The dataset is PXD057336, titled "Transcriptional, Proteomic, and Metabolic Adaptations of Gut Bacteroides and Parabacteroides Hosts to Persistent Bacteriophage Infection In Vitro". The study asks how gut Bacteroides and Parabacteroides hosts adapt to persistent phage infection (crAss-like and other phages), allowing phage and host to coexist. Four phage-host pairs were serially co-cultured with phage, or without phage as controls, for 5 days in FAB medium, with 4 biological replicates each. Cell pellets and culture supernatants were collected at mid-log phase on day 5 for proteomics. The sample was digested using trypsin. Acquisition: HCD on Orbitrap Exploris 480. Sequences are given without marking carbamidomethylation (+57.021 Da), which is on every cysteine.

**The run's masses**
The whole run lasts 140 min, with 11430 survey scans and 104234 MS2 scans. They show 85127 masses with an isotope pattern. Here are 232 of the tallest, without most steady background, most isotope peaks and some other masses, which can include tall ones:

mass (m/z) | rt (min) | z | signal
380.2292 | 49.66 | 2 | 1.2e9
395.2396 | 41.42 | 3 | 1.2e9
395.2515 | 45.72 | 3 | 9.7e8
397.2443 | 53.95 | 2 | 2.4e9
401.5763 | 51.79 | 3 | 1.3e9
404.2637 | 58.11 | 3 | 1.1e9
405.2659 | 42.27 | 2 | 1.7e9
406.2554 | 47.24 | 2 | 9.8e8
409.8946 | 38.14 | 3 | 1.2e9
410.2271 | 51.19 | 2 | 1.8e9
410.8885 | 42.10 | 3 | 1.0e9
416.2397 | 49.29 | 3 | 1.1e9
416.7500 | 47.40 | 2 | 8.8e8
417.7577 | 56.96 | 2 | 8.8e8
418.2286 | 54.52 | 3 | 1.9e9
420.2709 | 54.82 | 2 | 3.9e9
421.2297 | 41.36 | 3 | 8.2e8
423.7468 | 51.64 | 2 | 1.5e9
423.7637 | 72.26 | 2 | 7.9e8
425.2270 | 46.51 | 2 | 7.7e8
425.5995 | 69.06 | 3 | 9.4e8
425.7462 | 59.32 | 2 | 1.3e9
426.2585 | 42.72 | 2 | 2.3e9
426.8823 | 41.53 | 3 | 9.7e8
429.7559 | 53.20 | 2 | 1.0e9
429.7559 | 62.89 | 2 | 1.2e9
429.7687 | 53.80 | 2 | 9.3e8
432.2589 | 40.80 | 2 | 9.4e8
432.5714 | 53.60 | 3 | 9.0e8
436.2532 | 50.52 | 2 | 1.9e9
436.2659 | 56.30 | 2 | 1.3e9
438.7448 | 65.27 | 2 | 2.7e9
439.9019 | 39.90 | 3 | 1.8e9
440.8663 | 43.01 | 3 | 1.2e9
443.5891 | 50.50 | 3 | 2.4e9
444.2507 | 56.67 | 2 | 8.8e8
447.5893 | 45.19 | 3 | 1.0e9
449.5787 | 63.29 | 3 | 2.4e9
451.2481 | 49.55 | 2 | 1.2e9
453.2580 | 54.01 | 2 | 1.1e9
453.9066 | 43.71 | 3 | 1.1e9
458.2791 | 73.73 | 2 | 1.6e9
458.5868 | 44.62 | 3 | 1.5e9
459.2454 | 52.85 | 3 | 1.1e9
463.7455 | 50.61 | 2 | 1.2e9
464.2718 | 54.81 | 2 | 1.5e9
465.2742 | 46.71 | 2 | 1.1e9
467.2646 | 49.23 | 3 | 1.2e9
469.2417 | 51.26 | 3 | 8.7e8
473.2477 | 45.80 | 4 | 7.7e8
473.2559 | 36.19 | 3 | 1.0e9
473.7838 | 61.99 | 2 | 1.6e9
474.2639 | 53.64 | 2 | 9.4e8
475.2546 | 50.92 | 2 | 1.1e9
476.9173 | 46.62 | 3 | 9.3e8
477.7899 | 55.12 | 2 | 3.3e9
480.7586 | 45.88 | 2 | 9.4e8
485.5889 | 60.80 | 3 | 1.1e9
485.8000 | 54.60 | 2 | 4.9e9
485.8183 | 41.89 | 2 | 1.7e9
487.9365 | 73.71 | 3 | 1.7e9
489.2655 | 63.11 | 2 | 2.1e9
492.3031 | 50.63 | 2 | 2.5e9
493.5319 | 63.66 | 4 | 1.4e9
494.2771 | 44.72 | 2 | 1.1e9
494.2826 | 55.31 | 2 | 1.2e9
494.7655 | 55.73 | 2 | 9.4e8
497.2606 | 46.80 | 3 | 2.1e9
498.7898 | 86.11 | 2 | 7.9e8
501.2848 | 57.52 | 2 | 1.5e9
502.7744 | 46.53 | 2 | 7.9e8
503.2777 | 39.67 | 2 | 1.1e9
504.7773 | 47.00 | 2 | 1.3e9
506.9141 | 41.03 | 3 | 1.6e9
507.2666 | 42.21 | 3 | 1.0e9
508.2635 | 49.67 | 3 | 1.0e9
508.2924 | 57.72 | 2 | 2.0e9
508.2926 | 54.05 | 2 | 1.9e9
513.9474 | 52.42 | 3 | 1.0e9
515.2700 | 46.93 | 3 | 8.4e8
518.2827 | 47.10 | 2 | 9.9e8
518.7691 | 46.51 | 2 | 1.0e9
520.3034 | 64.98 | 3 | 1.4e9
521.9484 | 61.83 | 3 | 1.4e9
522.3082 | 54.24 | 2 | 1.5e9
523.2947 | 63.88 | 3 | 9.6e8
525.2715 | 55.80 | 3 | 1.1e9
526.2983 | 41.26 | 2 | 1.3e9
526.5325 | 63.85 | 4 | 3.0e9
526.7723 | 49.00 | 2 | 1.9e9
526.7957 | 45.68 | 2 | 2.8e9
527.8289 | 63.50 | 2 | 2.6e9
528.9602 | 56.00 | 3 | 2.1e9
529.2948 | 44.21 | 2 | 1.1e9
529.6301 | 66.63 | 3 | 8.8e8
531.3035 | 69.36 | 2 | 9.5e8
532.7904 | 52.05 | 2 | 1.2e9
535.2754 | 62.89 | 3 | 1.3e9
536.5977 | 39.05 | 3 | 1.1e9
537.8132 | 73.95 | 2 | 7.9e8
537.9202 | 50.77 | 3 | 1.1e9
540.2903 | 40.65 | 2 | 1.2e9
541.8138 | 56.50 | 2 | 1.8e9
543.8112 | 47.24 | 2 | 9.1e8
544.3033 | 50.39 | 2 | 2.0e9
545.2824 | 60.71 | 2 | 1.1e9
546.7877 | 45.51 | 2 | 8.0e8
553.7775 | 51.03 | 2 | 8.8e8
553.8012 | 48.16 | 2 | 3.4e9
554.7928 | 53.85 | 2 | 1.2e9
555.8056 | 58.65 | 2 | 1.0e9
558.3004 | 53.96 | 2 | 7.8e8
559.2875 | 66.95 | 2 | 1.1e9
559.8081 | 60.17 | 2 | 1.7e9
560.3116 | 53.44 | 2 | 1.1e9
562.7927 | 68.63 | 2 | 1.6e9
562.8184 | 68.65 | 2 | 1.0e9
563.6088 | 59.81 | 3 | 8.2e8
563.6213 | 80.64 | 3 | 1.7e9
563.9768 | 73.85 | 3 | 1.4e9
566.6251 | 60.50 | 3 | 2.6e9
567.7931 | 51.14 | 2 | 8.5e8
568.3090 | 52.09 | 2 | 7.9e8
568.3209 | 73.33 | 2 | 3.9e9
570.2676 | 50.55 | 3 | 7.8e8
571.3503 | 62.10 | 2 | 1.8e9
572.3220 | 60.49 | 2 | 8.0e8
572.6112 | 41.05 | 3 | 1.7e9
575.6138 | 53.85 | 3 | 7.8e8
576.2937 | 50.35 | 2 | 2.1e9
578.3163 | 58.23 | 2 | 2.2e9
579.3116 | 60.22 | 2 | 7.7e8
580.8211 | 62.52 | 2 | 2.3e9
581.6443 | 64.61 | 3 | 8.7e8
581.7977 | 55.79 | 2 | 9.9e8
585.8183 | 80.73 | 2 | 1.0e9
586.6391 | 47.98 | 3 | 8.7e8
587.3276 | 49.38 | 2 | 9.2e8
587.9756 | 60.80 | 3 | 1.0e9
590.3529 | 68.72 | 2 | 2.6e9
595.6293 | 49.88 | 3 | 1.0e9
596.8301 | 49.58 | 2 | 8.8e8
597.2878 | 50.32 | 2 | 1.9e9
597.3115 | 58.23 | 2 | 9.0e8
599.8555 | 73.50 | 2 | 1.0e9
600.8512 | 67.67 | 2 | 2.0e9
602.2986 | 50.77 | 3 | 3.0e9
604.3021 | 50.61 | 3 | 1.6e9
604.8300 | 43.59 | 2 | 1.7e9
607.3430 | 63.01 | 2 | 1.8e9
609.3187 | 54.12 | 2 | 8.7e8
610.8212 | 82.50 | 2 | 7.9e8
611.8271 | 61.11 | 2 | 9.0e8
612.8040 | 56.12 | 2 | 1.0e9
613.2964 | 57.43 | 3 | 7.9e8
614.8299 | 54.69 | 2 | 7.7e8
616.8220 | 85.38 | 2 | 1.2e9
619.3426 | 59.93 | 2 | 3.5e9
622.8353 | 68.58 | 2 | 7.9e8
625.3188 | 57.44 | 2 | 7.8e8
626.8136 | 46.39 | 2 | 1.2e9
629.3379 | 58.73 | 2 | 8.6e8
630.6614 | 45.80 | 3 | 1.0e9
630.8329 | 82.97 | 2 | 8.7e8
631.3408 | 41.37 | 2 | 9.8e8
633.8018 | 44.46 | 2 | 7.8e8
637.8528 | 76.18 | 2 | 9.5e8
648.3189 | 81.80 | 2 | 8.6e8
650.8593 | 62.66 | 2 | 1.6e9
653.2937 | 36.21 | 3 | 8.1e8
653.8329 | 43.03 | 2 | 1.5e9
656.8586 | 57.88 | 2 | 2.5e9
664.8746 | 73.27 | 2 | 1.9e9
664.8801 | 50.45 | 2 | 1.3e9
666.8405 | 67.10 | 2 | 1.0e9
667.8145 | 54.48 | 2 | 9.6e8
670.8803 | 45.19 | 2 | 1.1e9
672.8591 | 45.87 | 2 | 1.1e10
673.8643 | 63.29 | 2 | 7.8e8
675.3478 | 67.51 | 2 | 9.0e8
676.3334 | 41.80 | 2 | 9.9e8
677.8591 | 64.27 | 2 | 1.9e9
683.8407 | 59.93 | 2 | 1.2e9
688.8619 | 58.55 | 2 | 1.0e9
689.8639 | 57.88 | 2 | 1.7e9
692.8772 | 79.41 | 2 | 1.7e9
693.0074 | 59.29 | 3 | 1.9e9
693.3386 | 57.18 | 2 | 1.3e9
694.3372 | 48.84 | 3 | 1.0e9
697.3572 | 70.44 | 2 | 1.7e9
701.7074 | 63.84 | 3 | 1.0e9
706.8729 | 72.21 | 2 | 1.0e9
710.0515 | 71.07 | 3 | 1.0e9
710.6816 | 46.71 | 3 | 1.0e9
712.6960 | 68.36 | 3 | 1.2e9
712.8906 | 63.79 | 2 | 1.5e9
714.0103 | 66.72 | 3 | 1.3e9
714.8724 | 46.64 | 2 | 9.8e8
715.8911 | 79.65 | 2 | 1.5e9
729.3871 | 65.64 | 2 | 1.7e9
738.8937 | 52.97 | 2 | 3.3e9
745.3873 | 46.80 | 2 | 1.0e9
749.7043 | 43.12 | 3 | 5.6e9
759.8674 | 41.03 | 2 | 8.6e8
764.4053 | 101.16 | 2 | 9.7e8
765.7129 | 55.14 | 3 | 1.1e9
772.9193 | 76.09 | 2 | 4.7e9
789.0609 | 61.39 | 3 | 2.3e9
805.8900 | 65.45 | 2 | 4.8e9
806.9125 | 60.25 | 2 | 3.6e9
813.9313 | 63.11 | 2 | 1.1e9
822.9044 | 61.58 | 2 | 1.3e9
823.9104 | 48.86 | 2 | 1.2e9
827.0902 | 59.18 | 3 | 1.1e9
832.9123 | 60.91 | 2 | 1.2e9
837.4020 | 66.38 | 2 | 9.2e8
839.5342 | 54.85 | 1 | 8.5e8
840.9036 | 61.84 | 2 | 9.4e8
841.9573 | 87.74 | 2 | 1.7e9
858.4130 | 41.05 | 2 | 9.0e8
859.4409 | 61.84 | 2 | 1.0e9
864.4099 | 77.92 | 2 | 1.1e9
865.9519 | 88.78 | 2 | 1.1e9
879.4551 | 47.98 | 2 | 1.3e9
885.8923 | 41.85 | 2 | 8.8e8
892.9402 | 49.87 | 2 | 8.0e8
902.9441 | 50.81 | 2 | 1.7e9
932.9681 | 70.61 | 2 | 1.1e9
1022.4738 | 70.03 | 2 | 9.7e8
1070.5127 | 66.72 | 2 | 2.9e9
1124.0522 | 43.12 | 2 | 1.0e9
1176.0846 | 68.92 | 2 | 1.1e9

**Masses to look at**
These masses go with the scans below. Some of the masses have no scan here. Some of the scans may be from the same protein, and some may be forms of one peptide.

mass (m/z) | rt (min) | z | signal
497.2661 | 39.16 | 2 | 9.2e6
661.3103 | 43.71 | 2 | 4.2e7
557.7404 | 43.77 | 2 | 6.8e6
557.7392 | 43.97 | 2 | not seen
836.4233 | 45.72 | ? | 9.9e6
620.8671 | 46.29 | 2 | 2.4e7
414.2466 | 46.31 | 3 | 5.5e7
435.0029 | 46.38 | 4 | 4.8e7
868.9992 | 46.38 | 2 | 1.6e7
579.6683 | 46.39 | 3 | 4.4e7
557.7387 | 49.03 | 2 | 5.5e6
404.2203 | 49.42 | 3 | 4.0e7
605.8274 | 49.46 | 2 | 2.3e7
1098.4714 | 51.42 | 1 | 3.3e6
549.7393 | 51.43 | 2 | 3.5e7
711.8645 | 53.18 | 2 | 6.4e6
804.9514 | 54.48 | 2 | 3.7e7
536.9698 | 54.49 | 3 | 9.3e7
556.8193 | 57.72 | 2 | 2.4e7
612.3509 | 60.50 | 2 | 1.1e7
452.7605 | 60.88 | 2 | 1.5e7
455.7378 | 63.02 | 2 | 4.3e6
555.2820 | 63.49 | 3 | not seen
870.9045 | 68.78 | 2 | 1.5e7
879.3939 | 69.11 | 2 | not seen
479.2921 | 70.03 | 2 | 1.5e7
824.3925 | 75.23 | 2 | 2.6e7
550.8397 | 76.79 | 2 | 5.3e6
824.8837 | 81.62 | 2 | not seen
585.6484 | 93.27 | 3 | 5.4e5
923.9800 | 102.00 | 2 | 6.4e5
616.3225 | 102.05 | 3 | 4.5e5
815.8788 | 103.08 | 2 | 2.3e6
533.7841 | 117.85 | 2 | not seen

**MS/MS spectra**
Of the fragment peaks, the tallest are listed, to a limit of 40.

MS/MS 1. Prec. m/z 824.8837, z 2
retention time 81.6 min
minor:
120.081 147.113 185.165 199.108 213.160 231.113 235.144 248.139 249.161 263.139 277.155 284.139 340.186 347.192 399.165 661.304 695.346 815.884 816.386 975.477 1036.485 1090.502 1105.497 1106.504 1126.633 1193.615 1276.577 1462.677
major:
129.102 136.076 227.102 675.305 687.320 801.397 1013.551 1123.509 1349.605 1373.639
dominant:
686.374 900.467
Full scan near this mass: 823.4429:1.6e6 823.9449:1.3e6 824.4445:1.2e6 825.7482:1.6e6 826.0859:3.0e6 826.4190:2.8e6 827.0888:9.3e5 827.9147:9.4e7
What each peak is:
147.11: y1 +K
975.48: y10
1090.50: y11 +N(deam)
1276.58: y12 +W
1373.64: y13 +P
687.32: y13++
129.10: y1-H2O
248.14: a2
815.88: precursor-H2O++
399.17: int PWN(deam)
120.08: immonium F
816.39: precursor-H2O++ isotope
Peptide call: QFPWN(deam)GDSDALQAAK (90%)
Source protein: Xylose isomerase (xylA, A0A139KN72, Bacteroides intestinalis)

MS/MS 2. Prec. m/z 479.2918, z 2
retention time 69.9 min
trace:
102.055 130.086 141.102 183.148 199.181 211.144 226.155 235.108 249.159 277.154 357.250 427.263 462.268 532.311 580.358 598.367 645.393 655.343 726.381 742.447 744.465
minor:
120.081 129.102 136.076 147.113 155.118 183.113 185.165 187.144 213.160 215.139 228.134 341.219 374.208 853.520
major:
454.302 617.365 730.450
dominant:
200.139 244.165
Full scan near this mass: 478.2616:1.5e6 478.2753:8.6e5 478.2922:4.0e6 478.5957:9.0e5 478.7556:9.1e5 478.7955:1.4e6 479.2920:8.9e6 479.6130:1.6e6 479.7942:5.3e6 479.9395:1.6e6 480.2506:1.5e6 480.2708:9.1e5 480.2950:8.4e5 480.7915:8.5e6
What each peak is:
147.11: y1 +K
244.17: y2 +P
357.25: y3 +L
454.30: y4 +P
617.37: y5 +Y
730.45: y6 +L
228.13: b2 +NL
341.22: b3 +L
129.10: y1-H2O
130.09: y1-NH3
226.16: y2-H2O
200.14: a2
183.15: int PL-CO
211.14: int PL
249.16: int LY-CO
277.15: int LY
374.21: int LYP
136.08: immonium Y
Peptide call: NLLYPLPK (99%)
Source protein: RagB/SusD family nutrient uptake outer membrane protein (DWX27_13665, A0A3E4KX53, Bacteroides intestinalis)

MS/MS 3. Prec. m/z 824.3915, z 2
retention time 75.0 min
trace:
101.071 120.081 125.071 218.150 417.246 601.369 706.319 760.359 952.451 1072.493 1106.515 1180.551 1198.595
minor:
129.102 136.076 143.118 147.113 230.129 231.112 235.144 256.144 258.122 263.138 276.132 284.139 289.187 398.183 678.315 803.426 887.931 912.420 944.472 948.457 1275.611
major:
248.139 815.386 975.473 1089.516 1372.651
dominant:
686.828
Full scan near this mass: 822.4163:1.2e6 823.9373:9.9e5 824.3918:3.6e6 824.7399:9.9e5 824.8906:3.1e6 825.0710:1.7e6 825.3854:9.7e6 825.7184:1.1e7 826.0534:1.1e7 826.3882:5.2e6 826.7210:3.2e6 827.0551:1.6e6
Compared with scan 1, this peptide measures about 0.98 Da lighter. Shared peaks include that scan's y1 and y10. Moved by the same mass, divided by the ion's charge: that scan's y11 to 1089.52, y13 to 1372.65, y13++ to 686.83.
What each peak is:
147.11: y1 +K
218.15: y2 +A
289.19: y3 +A
417.25: y4 +Q
601.37: y6 +AL
803.43: y8 +SD
975.47: y10 +GD
1089.52: y11 +N
1372.65: y13 +PW
686.83: y13++
760.36: y14++ +F
276.13: b2 +QF
129.10: y1-H2O
1072.49: y11-NH3
678.32: y13-NH3++
258.12: b2-H2O
101.07: a1
248.14: a2
815.39: precursor-H2O++
256.14: int PW-CO
284.14: int PW
398.18: int PWN
120.08: immonium F
Peptide call: QFPWNGDSDALQAAK (99%)
Source protein: Xylose isomerase (xylA, A0A139KN72, Bacteroides intestinalis)

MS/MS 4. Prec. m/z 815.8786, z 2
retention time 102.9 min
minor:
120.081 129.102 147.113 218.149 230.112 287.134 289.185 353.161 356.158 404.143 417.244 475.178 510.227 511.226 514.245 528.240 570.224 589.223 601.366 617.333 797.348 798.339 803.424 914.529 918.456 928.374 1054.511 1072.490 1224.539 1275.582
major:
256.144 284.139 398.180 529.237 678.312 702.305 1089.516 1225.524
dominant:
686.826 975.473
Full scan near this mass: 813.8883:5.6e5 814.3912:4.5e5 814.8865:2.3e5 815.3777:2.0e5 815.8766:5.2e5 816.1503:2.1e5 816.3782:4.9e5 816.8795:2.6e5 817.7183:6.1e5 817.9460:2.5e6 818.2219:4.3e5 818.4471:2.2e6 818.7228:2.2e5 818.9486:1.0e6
Relative to scan 3, this peptide measures about 17.03 Da lighter. The peaks in common include scan 3's y2, y3, y4, y6, y8, y10, y11 and y13++.
What each peak is:
147.11: y1 +K
218.15: y2 +A
289.19: y3 +A
417.24: y4 +Q
601.37: y6 +AL
803.42: y8 +SD
918.46: y9 +D
975.47: y10 +G
1089.52: y11 +N
1275.58: y12 +W
686.83: y13++ +P
356.16: b3 +(pyro)-QFP
129.10: y1-H2O
1072.49: y11-NH3
678.31: y13-NH3++
256.14: int PW-CO
284.14: int PW
398.18: int PWN
120.08: immonium F
Peptide call: (pyro)-QFPWNGDSDALQAAK (99%)
Source protein: Xylose isomerase (xylA, A0A139KN72, Bacteroides intestinalis)

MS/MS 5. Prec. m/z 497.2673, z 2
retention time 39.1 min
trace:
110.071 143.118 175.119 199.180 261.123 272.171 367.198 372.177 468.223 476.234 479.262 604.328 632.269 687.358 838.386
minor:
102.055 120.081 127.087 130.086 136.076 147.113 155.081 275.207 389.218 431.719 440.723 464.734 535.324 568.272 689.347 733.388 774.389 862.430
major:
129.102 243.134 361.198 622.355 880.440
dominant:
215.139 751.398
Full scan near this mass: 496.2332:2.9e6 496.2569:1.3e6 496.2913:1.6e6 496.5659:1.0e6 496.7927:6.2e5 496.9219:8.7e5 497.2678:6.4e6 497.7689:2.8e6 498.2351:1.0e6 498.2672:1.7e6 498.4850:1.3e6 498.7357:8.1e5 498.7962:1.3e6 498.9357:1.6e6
What each peak is:
147.11: y1 +K
275.21: y2 +K
535.32: y4 +PY
622.36: y5 +S
751.40: y6 +E
880.44: y7 +E
440.72: y7++
243.13: b2 +LE
372.18: b3 +E
129.10: y1-H2O
130.09: y1-NH3
733.39: y6-H2O
367.20: y6-H2O++
862.43: y7-H2O
431.72: y7-H2O++
215.14: a2
261.12: int PY
389.22: int PYK
102.06: immonium E
136.08: immonium Y
Peptide call: LEESPYKK (99%)
Source protein: Xylose isomerase (xylA, A0A139KN72, Bacteroides intestinalis)

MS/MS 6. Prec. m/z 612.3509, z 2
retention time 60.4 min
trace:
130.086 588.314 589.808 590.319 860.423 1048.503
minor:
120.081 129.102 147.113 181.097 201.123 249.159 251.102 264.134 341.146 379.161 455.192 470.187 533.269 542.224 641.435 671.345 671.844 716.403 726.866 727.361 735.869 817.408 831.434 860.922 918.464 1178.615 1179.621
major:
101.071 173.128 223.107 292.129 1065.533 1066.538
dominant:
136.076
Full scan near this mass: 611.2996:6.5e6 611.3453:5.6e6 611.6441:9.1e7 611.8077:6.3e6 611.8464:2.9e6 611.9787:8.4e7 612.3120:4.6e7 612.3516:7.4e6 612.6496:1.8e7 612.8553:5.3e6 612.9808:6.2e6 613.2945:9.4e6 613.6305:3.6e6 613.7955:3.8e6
What each peak is:
147.11: y1 +K
641.44: y6
341.15: b4
470.19: b5 +E
129.10: y1-H2O
130.09: y1-NH3
101.07: immonium Q
Peptide call: (pyro)-QTGAEIPLGVKK (90%)
Source protein: DUF4837 family protein (BILFYP9_04503, A0A6N2XDY2, Bacteroides intestinalis)
Likely co-fragmented peptide: ISYQYIFSDKNNNVK, 3+, precursor 611.64. Ions: b2 201.12, y5 588.31, y6 716.40, y7 831.43, y8 918.46, y9 1065.53, y10 1178.62

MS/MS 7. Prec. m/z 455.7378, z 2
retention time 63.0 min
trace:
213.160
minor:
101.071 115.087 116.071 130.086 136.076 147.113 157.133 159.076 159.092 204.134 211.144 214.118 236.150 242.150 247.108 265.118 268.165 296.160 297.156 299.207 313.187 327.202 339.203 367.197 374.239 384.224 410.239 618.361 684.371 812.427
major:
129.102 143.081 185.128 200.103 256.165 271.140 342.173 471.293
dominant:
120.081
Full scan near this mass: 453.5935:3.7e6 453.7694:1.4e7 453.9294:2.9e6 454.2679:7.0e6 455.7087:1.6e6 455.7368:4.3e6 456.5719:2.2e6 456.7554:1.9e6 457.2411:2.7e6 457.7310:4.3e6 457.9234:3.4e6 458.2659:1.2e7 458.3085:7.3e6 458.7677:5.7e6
What each peak is:
147.11: y1 +K
204.13: y2 +G
374.24: y4 +GI
471.29: y5 +P
236.15: y5++
618.36: y6 +F
129.10: y1-H2O
130.09: y1-NH3
299.21: y3-H2O
265.12: a2
268.17: int PGI
120.08: immonium F
136.08: immonium Y
Peptide call: EYFPGIGK (99%)
Source protein: Xylose isomerase (xylA, A0A139KN72, Bacteroides intestinalis)

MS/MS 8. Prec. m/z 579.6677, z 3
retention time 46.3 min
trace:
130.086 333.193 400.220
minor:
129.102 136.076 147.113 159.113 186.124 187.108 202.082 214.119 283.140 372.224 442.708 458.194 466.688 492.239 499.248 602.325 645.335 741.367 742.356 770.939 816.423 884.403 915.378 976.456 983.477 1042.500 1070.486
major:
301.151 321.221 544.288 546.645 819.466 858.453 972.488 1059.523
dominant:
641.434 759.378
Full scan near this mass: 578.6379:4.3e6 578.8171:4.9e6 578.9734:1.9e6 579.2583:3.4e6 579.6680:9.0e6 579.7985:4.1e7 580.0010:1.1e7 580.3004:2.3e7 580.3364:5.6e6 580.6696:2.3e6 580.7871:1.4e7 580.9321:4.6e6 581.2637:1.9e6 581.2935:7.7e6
Relative to scan 6, the neutral mass is about 513.29 Da heavier. Shared peaks include that scan's y1 and y6. Shifted by that mass: scan 6's b5 to 983.48 (b10 here).
What each peak is:
147.11: y1 +K
641.43: y6
321.22: y6++
770.94: y15++
819.47: y16++ +P
546.65: y16+++
983.48: b10
492.24: b10++
129.10: y1-H2O
130.09: y1-NH3
645.34: b13-NH3++
Peptide call: VPGDKQTGAEIPLGVKK (90%)
Source protein: DUF4837 family protein (BILFYP9_04503, A0A6N2XDY2, Bacteroides intestinalis)
Likely co-fragmented peptide: VSNVNTPNWK, 2+, precursor 579.80. Ions: b2 187.11, b3 301.15, y2 333.19, b4 400.22, y4 544.29, y6 759.38, y8 972.49, y9 1059.52

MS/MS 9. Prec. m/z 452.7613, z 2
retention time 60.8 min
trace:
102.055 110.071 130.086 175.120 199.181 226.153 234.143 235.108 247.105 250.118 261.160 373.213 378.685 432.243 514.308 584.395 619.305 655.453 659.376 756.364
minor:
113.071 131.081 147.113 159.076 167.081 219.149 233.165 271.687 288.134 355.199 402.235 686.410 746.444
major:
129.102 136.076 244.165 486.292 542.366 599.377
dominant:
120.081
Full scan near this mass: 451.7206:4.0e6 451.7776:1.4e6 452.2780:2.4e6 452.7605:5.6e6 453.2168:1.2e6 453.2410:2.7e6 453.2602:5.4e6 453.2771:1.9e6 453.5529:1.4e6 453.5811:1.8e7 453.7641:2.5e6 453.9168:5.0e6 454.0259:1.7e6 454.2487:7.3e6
What each peak is:
147.11: y1 +K
244.17: y2 +P
486.29: y4 +IE
599.38: y5 +L
746.44: y6 +F
159.08: b2 +GT
129.10: y1-H2O
130.09: y1-NH3
226.15: y2-H2O
355.20: y3-H2O
288.13: b3-H2O
514.31: b5-H2O
131.08: a2
233.17: int FL-CO
261.16: int FL
102.06: immonium E
120.08: immonium F
Peptide call: GTFLIEPK (99%)
Source protein: Xylose isomerase (xylA, A0A139KN72, Bacteroides intestinalis)

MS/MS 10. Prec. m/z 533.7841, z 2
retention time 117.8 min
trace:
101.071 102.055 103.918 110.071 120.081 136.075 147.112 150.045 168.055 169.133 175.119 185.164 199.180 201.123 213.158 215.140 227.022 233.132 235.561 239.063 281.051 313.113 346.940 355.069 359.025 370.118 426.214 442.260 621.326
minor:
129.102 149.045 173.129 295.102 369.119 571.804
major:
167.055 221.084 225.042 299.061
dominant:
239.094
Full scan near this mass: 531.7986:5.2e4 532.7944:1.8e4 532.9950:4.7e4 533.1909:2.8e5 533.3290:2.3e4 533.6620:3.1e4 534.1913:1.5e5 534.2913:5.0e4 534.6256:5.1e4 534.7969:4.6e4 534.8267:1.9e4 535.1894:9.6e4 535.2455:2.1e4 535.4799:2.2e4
What each peak is: no ion series assigned
Peptide call: no reliable match

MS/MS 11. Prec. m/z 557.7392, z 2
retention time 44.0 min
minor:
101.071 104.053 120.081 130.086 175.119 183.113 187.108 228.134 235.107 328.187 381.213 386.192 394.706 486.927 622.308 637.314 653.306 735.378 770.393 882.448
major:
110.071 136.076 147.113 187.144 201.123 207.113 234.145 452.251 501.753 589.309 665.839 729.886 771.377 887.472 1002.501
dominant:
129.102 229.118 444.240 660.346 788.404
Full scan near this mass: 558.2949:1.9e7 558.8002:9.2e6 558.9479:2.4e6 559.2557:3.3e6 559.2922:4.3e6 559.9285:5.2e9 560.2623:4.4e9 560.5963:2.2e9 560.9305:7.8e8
What each peak is:
175.12: y1 +R
653.31: y5
104.05: immonium M
136.08: immonium Y
Peptide call: ESMNPM(ox)AYR (50%); else ESM(ox)NPMAYR (40%)
Source protein: Xylose isomerase (xylA, A0A139KN72, Bacteroides intestinalis)
Likely co-fragmented peptide: LDVQAHAFSK, 2+, precursor 558.29. Ions: y1 147.11, b2 229.12, y2 234.15, b3 328.19, y3 381.21, y4 452.25, y5 589.31, y6 660.35, b7 735.38, y7 788.40, b8 882.45, y8 887.47, y9 1002.50

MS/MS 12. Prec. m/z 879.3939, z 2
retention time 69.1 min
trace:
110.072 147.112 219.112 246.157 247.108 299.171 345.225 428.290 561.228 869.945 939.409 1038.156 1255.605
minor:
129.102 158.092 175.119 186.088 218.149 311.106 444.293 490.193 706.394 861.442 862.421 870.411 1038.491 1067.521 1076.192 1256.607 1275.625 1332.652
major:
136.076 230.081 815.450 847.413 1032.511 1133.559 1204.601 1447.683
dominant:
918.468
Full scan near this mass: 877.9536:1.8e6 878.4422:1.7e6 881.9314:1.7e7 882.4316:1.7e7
What each peak is:
175.12: y1 +R
246.16: y2 +A
345.23: y3 +V
444.29: y4 +V
706.39: y6 +FD
918.47: y8 +PD
1032.51: y9 +N
1133.56: y10 +T
1204.60: y11 +A
1275.63: y12 +A
1332.65: y13 +G
1447.68: y14 +N(deam)
311.11: b2 +YM(ox)
158.09: y1-NH3
247.11: b2-CH4SO
490.19: b5-CH4SO
561.23: b6-CH4SO
136.08: immonium Y
Peptide call: YM(ox)N(deam)GAATNPDFDVVAR (99%)
Source protein: Xylose isomerase (xylA, A0A139KN72, Bacteroides intestinalis)

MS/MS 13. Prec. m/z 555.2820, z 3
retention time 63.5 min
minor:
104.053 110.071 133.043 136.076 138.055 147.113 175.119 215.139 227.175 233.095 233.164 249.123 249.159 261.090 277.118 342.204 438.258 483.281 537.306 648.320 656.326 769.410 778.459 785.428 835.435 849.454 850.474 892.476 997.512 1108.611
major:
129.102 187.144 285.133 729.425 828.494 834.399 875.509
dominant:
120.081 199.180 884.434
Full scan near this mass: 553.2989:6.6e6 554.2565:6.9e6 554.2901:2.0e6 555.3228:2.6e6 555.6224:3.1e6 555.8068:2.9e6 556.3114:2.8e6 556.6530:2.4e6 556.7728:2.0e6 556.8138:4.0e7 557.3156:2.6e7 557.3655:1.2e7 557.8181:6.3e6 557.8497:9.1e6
What each peak is: no ion series assigned
Peptide call: no confident match

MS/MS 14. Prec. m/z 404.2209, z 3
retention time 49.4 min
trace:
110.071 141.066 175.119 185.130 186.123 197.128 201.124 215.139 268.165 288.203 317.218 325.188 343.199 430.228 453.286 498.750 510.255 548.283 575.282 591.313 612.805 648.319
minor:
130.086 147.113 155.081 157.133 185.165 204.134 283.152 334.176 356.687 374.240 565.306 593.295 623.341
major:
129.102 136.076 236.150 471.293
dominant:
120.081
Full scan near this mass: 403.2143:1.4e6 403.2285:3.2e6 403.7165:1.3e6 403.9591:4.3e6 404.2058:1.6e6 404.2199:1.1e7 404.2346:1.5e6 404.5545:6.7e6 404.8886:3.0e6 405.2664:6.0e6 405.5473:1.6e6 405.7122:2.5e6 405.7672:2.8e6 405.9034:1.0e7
Compared with scan 7, this peptide measures about 300.18 Da heavier. Shared peaks include that scan's y1, y2, y4, y5 and y5++.
What each peak is:
147.11: y1 +K
204.13: y2 +G
317.22: y3 +I
374.24: y4 +G
471.29: y5 +P
236.15: y5++
430.23: b4
593.30: b5 +Y
129.10: y1-H2O
130.09: y1-NH3
186.12: y2-H2O
155.08: b2-H2O
575.28: b5-H2O
268.17: int PGI
325.19: int PGIG
120.08: immonium F
136.08: immonium Y
Peptide call: ATKEYFPGIGK (99%)
Source protein: Xylose isomerase (xylA, A0A139KN72, Bacteroides intestinalis)

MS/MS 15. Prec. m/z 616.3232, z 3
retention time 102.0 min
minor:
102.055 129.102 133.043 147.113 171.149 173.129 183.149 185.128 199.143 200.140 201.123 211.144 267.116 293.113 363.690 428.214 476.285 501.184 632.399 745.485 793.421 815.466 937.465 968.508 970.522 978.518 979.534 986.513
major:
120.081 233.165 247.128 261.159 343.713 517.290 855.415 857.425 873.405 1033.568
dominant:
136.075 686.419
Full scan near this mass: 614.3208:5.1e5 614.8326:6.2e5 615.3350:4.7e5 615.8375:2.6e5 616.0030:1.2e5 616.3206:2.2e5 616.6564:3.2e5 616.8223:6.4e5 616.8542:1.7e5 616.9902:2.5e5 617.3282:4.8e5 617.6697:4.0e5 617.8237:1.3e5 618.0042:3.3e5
What each peak is:
476.29: y4
686.42: y6 +PL
343.71: y6++
815.47: y7 +E
978.52: y8 +Y
501.18: b5
428.21: int ENAI
102.06: immonium E
136.08: immonium Y
Peptide call: DAENAIVGVYEPLLSTR (90%)
Source protein: RagB/SusD family nutrient uptake outer membrane protein (DWX27_13665, A0A3E4KX53, Bacteroides intestinalis)

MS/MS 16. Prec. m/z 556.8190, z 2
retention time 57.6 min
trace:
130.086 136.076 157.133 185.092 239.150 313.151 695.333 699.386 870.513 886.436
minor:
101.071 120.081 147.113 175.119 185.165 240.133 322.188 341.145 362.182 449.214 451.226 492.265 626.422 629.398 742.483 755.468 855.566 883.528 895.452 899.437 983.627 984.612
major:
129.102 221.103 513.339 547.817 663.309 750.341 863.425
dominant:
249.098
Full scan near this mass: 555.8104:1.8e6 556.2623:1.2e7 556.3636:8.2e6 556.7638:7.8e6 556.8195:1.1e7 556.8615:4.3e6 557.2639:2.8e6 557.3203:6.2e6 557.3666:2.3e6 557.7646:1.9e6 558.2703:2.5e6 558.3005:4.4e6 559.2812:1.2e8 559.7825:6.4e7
What each peak is:
147.11: y1 +K
513.34: y5
626.42: y6 +I
755.47: y7 +E
883.53: y9 +GA
129.10: y1-H2O
130.09: y1-NH3
341.15: b4-NH3
101.07: a1
547.82: precursor-H2O++
Peptide call: QTGAEIPLGVK (99%)
Source protein: DUF4837 family protein (BILFYP9_04503, A0A6N2XDY2, Bacteroides intestinalis)
Likely co-fragmented peptide: KQILAALNIK, 2+, precursor 556.36. Ions: y6 629.40, y7 742.48, y8 855.57, y9 983.63

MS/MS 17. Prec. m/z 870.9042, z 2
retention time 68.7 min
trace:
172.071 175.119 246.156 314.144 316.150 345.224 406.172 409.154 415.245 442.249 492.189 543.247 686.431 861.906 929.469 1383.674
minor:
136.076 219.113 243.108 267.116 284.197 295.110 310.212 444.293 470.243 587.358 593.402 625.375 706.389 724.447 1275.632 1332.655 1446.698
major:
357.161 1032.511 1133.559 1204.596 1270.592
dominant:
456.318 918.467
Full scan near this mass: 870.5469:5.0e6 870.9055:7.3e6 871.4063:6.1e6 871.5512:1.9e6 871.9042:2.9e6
Relative to scan 12, the neutral mass is about 16.98 Da lighter. Recurring here: scan 12's y4, y6, y8, y9, y10, y11, y12 and y13.
What each peak is:
175.12: y1 +R
246.16: y2 +A
345.22: y3 +V
444.29: y4 +V
706.39: y6 +FD
918.47: y8 +PD
1032.51: y9 +N
1133.56: y10 +T
1204.60: y11 +A
1275.63: y12 +A
1332.66: y13 +G
1446.70: y14 +N
295.11: b2 +YM
409.15: b3 +N
267.12: a2
861.91: precursor-H2O++
172.07: int NG
243.11: int NGA
314.14: int NGAA
136.08: immonium Y
Peptide call: YMNGAATNPDFDVVAR (99%)
Source protein: Xylose isomerase (xylA, A0A139KN72, Bacteroides intestinalis)
Likely co-fragmented peptide: CPVLPEDTPDELAQR, 2+, precursor 870.42. Ions: b3 357.16, b4 470.24, y8 929.47, y11 1270.59, y12 1383.67

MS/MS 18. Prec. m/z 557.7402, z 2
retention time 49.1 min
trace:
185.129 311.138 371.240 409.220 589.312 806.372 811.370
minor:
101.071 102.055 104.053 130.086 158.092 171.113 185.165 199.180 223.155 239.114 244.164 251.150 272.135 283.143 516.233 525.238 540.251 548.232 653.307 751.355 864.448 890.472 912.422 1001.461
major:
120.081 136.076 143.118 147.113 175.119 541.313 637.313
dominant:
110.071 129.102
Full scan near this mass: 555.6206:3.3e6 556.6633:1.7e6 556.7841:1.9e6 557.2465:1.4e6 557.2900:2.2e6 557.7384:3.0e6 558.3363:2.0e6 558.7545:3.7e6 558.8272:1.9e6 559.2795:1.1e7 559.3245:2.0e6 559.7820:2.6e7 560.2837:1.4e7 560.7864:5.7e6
What each peak is:
175.12: y1 +R
409.22: y3 +AY
637.31: y5 +PM
751.36: y6 +N
158.09: y1-NH3
102.06: a1
104.05: immonium M
136.08: immonium Y
Peptide call: ESM(ox)NPMAYR (90%)
Source protein: Xylose isomerase (xylA, A0A139KN72, Bacteroides intestinalis)

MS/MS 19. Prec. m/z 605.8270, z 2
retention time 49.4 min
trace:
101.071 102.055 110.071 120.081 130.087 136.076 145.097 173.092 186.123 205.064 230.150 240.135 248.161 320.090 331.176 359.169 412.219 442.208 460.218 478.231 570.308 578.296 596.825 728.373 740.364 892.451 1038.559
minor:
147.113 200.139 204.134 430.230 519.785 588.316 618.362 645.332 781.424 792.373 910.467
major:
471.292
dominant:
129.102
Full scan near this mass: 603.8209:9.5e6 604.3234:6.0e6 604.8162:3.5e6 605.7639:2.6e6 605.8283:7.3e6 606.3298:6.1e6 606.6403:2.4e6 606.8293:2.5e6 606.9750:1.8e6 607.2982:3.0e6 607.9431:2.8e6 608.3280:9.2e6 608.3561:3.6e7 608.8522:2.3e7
Same neutral mass as scan 14, in a different charge state and at about the same time. Recurring here: that scan's b4, y1, y2 and y5.
What each peak is:
147.11: y1 +K
204.13: y2 +G
471.29: y5 +PGI
618.36: y6 +F
781.42: y7 +Y
910.47: y8 +E
1038.56: y9 +K
519.79: y9++
570.31: y10++ +T
173.09: b2 +AT
430.23: b4 +KE
740.36: b6 +YF
129.10: y1-H2O
130.09: y1-NH3
186.12: y2-H2O
892.45: y8-H2O
412.22: b4-H2O
145.10: a2
596.83: precursor-H2O++
230.15: int TK
102.06: immonium E
120.08: immonium F
136.08: immonium Y
Peptide call: ATKEYFPGIGK (99%)
Source protein: Xylose isomerase (xylA, A0A139KN72, Bacteroides intestinalis)

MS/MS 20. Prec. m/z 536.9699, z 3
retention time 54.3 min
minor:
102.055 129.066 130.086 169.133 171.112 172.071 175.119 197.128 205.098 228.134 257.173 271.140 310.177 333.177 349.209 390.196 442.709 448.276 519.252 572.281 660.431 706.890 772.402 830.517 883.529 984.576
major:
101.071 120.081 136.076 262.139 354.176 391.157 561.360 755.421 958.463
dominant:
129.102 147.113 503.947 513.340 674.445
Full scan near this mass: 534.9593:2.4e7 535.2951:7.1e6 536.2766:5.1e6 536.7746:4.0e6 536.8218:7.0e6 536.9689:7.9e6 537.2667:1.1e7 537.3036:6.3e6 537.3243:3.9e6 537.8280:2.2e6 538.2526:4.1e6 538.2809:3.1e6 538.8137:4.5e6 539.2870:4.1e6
Compared with scan 8, the neutral mass is about 128.09 Da lighter. The peaks in common include that scan's y1. Moved by the same mass, divided by the ion's charge: scan 8's y6 to 513.34 (y5 here), y6++ to 257.17 (y5++ here), y15++ to 706.89 (y14++ here), y16++ to 755.42 (y15++ here), y16+++ to 503.95 (y15+++ here).
What each peak is:
147.11: y1 +K
513.34: y5
257.17: y5++
883.53: y9
984.58: y10 +T
706.89: y14++
755.42: y15++ +P
503.95: y15+++
197.13: b2 +VP
129.10: y1-H2O
130.09: y1-NH3
169.13: a2
101.07: immonium Q
102.06: immonium E
Peptide call: VPGDKQTGAEIPLGVK (90%)
Source protein: DUF4837 family protein (BILFYP9_04503, A0A6N2XDY2, Bacteroides intestinalis)

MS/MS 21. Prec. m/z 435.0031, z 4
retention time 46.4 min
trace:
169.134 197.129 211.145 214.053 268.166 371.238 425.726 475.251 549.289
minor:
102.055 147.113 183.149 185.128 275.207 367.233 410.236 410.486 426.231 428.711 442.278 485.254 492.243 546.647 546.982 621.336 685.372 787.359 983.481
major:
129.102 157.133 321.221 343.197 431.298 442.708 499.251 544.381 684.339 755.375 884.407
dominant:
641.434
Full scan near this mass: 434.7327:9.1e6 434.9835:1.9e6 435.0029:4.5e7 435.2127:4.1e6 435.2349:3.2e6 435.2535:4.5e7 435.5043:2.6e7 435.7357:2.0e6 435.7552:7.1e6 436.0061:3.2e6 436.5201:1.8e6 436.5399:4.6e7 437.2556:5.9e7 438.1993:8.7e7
Same neutral mass as scan 8, in a different charge state and at about the same time. The peaks in common include scan 8's b10, b10++, y1, y6, y6++ and y16+++.
What each peak is:
147.11: y1 +K
275.21: y2 +K
431.30: y4 +GV
544.38: y5 +L
641.43: y6 +P
321.22: y6++
546.65: y16+++
410.24: y16++++
197.13: b2 +VP
983.48: b10
492.24: b10++
129.10: y1-H2O
169.13: a2
268.17: int PLG
367.23: int PLGV
102.06: immonium E
410.49: y16++++ isotope
546.98: y16+++ isotope
Peptide call: VPGDKQTGAEIPLGVKK (99%)
Source protein: DUF4837 family protein (BILFYP9_04503, A0A6N2XDY2, Bacteroides intestinalis)

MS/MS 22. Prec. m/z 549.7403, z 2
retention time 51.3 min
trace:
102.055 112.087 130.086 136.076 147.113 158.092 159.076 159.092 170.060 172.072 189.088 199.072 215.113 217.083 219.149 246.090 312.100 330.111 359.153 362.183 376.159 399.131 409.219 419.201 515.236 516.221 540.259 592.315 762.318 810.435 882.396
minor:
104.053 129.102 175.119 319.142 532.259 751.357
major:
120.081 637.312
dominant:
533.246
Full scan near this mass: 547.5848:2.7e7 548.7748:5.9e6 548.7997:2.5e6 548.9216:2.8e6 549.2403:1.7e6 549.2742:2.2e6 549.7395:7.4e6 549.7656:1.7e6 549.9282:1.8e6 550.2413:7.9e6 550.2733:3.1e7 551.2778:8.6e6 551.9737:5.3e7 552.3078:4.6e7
Relative to scan 18, this peptide measures about 16.00 Da lighter. The peaks in common include that scan's y1, y3, y5 and y6.
What each peak is:
175.12: y1 +R
409.22: y3 +AY
540.26: y4 +M
637.31: y5 +P
751.36: y6 +N
882.40: y7 +M
217.08: b2 +ES
158.09: y1-NH3
199.07: b2-H2O
330.11: b3-H2O
102.06: a1
189.09: a2
104.05: immonium M
112.09: immonium R-NH3
136.08: immonium Y
Peptide call: ESMNPMAYR (99%)
Source protein: Xylose isomerase (xylA, A0A139KN72, Bacteroides intestinalis)

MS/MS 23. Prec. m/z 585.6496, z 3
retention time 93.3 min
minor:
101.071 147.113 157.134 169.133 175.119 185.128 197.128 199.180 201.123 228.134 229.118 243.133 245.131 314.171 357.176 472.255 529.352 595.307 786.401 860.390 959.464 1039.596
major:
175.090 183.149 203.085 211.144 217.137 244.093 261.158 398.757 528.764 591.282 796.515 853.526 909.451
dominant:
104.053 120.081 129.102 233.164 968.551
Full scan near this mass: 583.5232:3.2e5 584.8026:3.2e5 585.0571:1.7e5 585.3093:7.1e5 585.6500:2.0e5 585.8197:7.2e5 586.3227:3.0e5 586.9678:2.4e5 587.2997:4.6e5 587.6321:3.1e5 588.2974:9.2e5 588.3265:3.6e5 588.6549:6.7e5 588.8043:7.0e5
What each peak is: no ion series assigned
Peptide call: unknown

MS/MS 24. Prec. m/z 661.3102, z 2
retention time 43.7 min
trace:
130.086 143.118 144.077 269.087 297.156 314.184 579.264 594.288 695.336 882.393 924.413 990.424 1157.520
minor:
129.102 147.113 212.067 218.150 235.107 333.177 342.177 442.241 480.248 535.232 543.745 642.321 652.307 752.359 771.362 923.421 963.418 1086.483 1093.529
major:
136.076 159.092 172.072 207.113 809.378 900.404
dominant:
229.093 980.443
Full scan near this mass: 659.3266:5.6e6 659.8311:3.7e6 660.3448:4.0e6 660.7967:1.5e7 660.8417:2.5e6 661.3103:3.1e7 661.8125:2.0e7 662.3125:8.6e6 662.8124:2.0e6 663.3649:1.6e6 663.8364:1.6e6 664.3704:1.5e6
What each peak is:
147.11: y1 +K
218.15: y2 +A
333.18: y3 +D
480.25: y4 +F
594.29: y5 +N
695.34: y6 +T
752.36: y7 +G
809.38: y8 +G
923.42: y9 +N
980.44: y10 +G
1093.53: y11 +L
172.07: b2 +NG
229.09: b3 +G
342.18: b4 +L
129.10: y1-H2O
130.09: y1-NH3
963.42: y10-NH3
212.07: b3-NH3
144.08: a2
314.18: a4
652.31: precursor-H2O++
Peptide call: NGGLGNGGTNFDAK (99%)
Source protein: Xylose isomerase (xylA, A0A139KN72, Bacteroides intestinalis)
Likely co-fragmented peptide: YAWEEAEHASK, 2+, precursor 660.80. Ions: b2 235.11, y4 442.24, y6 642.32, y7 771.36, y8 900.40, y9 1086.48, y10 1157.52

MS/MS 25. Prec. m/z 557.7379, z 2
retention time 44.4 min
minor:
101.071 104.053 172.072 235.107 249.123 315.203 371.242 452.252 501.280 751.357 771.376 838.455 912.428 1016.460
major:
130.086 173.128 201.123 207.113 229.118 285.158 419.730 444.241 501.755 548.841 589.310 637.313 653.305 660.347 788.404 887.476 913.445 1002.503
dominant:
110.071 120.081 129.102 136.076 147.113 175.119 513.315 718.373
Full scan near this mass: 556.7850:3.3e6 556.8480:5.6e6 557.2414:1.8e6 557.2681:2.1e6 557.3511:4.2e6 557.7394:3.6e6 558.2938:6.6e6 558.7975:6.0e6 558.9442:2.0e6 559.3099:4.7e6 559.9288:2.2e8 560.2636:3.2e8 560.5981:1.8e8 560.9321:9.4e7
The same precursor as scan 18, but 5 min earlier. The peaks in common include that scan's y1, y5 and y6.
What each peak is:
175.12: y1 +R
637.31: y5
751.36: y6 +N
104.05: immonium M
136.08: immonium Y
Peptide call: ESM(ox)NPMAYR (90%)
Source protein: Xylose isomerase (xylA, A0A139KN72, Bacteroides intestinalis)
Likely co-fragmented peptide: LDVQAHAFSK, 2+, precursor 558.29. Ions: y1 147.11, b2 229.12, y4 452.25, y5 589.31, y6 660.35, y7 788.40, y8 887.48, y9 1002.50

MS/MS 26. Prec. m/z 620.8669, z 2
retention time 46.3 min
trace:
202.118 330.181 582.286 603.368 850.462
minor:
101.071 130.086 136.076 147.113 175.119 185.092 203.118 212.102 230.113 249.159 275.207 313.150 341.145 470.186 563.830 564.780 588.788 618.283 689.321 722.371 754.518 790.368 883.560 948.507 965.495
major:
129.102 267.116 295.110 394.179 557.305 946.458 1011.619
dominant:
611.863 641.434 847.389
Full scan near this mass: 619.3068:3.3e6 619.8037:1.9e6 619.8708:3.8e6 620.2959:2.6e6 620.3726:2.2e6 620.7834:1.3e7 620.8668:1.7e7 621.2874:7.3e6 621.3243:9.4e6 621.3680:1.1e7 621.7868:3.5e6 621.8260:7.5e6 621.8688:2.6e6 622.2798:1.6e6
Compared with scan 16, this peptide measures about 128.10 Da heavier. Shared peaks include scan 16's y1. Shifted by that mass: scan 16's y5 to 641.43 (y6 here), y6 to 754.52 (y7 here), y7 to 883.56 (y8 here), y9 to 1011.62 (y10 here).
What each peak is:
147.11: y1 +K
275.21: y2 +K
641.43: y6
754.52: y7 +I
883.56: y8 +E
1011.62: y10 +GA
230.11: b2 +QT
129.10: y1-H2O
130.09: y1-NH3
212.10: b2-H2O
341.15: b4-NH3
470.19: b5-NH3
582.29: b6-H2O
948.51: b10-H2O
101.07: a1
202.12: a2
611.86: precursor-H2O++
Peptide call: QTGAEIPLGVKK (99%)
Source protein: DUF4837 family protein (BILFYP9_04503, A0A6N2XDY2, Bacteroides intestinalis)
Likely co-fragmented peptide: M(ox)FVGTAAQEDR, 2+, precursor 620.78. Ions: y1 175.12, b2 295.11, b3 394.18, y5 618.28, y6 689.32, y7 790.37, y8 847.39, y9 946.46

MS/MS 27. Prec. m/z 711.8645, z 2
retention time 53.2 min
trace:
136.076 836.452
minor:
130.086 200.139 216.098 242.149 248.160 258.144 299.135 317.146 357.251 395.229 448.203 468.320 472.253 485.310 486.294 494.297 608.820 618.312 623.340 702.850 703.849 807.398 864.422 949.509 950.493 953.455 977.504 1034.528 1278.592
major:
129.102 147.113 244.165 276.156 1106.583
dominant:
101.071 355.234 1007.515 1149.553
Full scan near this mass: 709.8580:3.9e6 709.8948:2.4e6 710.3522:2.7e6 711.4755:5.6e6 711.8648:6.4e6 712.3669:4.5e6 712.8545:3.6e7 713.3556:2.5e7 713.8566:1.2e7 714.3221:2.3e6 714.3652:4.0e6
What each peak is:
147.11: y1 +K
248.16: y2 +T
395.23: y3 +F
494.30: y4 +V
623.34: y5 +E
836.45: y7 +NV
950.49: y8 +N
1007.52: y9 +G
1106.58: y10 +V
317.15: b3 +TSQ
129.10: y1-H2O
130.09: y1-NH3
608.82: y11-H2O++
299.14: b3-H2O
101.07: immonium Q
Peptide call: TSQVGNNVEVFTK (99%)
Source protein: RagB/SusD family nutrient uptake outer membrane protein (DWX27_13665, A0A3E4KX53, Bacteroides intestinalis)
Likely co-fragmented peptide: SRLDSFTGIGDEK, 2+, precursor 712.85. Ions: y2 276.16, y4 448.20, b4 472.25, y6 618.31, b7 807.40, b8 864.42, y9 953.46, b9 977.50, b10 1034.53, b11 1149.55, b12 1278.59

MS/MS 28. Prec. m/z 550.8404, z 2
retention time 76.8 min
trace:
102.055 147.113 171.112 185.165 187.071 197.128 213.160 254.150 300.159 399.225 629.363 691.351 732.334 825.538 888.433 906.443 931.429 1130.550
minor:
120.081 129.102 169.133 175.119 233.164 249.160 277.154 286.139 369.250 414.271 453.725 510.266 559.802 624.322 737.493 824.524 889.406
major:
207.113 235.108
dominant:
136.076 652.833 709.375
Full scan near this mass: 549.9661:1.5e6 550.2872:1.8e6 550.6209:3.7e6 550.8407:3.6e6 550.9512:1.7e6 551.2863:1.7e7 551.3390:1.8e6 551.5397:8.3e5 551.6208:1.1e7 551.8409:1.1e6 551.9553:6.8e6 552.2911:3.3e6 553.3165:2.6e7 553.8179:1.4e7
What each peak is:
147.11: y1 +K
414.27: y4 +PAV
737.49: y7 +PLI
369.25: y7++
824.52: y8 +S
277.15: b2 +LY
129.10: y1-H2O
249.16: a2
136.08: immonium Y
Peptide call: LYSPLIPAVK (90%)
Source protein: UPF0033 domain-containing protein (HMPREF2531_00866, A0A139LSJ4, Bacteroides intestinalis)

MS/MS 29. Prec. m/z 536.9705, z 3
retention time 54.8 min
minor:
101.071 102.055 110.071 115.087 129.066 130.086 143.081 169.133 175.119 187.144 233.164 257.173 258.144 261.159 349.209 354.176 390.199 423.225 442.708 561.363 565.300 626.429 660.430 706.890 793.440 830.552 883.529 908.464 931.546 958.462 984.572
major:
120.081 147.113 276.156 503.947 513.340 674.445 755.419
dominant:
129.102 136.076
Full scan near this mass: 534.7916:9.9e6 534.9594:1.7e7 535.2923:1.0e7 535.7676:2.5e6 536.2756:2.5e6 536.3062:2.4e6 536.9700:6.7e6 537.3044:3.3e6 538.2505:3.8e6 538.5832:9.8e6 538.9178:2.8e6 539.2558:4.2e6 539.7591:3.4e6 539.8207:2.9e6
The same precursor as scan 20 and at about the same time. The peaks in common include scan 20's y1, y5, y5++, y9, y10, y14++, y15++ and y15+++.
What each peak is:
147.11: y1 +K
513.34: y5
257.17: y5++
626.43: y6 +I
883.53: y9 +GAE
984.57: y10 +T
706.89: y14++
755.42: y15++ +P
503.95: y15+++
129.10: y1-H2O
130.09: y1-NH3
169.13: a2
101.07: immonium Q
102.06: immonium E
Peptide call: VPGDKQTGAEIPLGVK (90%)
Source protein: DUF4837 family protein (BILFYP9_04503, A0A6N2XDY2, Bacteroides intestinalis)

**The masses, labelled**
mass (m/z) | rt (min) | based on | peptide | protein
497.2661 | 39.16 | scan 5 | LEESPYKK | xylA
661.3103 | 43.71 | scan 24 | NGGLGNGGTNFDAK | xylA
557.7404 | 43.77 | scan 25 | ESM(ox)NPMAYR | xylA
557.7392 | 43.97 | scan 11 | ESMNPM(ox)AYR (site uncertain) | xylA
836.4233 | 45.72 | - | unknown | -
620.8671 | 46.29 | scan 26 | QTGAEIPLGVKK | DUF4837 family protein (A0A6N2XDY2)
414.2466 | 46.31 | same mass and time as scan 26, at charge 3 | QTGAEIPLGVKK | DUF4837 family protein (A0A6N2XDY2)
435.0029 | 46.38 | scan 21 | VPGDKQTGAEIPLGVKK | DUF4837 family protein (A0A6N2XDY2)
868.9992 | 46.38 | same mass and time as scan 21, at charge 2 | VPGDKQTGAEIPLGVKK | DUF4837 family protein (A0A6N2XDY2)
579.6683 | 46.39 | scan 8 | VPGDKQTGAEIPLGVKK | DUF4837 family protein (A0A6N2XDY2)
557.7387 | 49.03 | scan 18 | ESM(ox)NPMAYR | xylA
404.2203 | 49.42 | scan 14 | ATKEYFPGIGK | xylA
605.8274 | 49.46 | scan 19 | ATKEYFPGIGK | xylA
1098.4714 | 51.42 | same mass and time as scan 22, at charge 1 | ESMNPMAYR | xylA
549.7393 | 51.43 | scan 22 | ESMNPMAYR | xylA
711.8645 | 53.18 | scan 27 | TSQVGNNVEVFTK | RagB/SusD family nutrient uptake outer membrane protein (A0A3E4KX53)
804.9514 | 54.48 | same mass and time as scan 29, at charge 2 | VPGDKQTGAEIPLGVK | DUF4837 family protein (A0A6N2XDY2)
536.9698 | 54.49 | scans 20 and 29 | VPGDKQTGAEIPLGVK | DUF4837 family protein (A0A6N2XDY2)
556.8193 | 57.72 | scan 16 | QTGAEIPLGVK | DUF4837 family protein (A0A6N2XDY2)
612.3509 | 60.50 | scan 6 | (pyro)-QTGAEIPLGVKK | DUF4837 family protein (A0A6N2XDY2)
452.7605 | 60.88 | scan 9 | GTFLIEPK | xylA
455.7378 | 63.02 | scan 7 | EYFPGIGK | xylA
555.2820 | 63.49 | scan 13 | unknown | -
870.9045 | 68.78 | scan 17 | YMNGAATNPDFDVVAR | xylA
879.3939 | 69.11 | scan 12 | YM(ox)N(deam)GAATNPDFDVVAR | xylA
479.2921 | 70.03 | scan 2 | NLLYPLPK | RagB/SusD family nutrient uptake outer membrane protein (A0A3E4KX53)
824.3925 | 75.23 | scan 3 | QFPWNGDSDALQAAK | xylA
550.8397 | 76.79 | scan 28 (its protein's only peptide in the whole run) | LYSPLIPAVK | UPF0033 domain-containing protein (A0A139LSJ4) (rests on one peptide)
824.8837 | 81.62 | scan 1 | QFPWN(deam)GDSDALQAAK | xylA
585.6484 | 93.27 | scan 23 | unknown | -
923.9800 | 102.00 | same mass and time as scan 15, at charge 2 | DAENAIVGVYEPLLSTR | RagB/SusD family nutrient uptake outer membrane protein (A0A3E4KX53)
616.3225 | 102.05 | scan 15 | DAENAIVGVYEPLLSTR | RagB/SusD family nutrient uptake outer membrane protein (A0A3E4KX53)
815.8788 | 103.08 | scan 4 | (pyro)-QFPWNGDSDALQAAK | xylA
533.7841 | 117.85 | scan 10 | unknown | -

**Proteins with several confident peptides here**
- Scans 1, 3, 4, 5, 7, 9, 11, 12, 14, 17, 18, 19, 22, 24 and 25: 8 peptides of Xylose isomerase (xylA, A0A139KN72, Bacteroides intestinalis). These scans cover residues 2-12, 19-27, 68-82, 152-167, 229-236, 330-343 and 376-383 of its 438 residues.
- Scans 2, 15 and 27: 3 peptides of RagB/SusD family nutrient uptake outer membrane protein (DWX27_13665, A0A3E4KX53, Bacteroides intestinalis). These scans cover residues 43-59, 248-260 and 559-566 of its 582 residues.
- Scans 6, 8, 16, 20, 21, 26 and 29: 4 peptides of DUF4837 family protein (BILFYP9_04503, A0A6N2XDY2, Bacteroides intestinalis). These scans cover residues 327-343 of its 353 residues.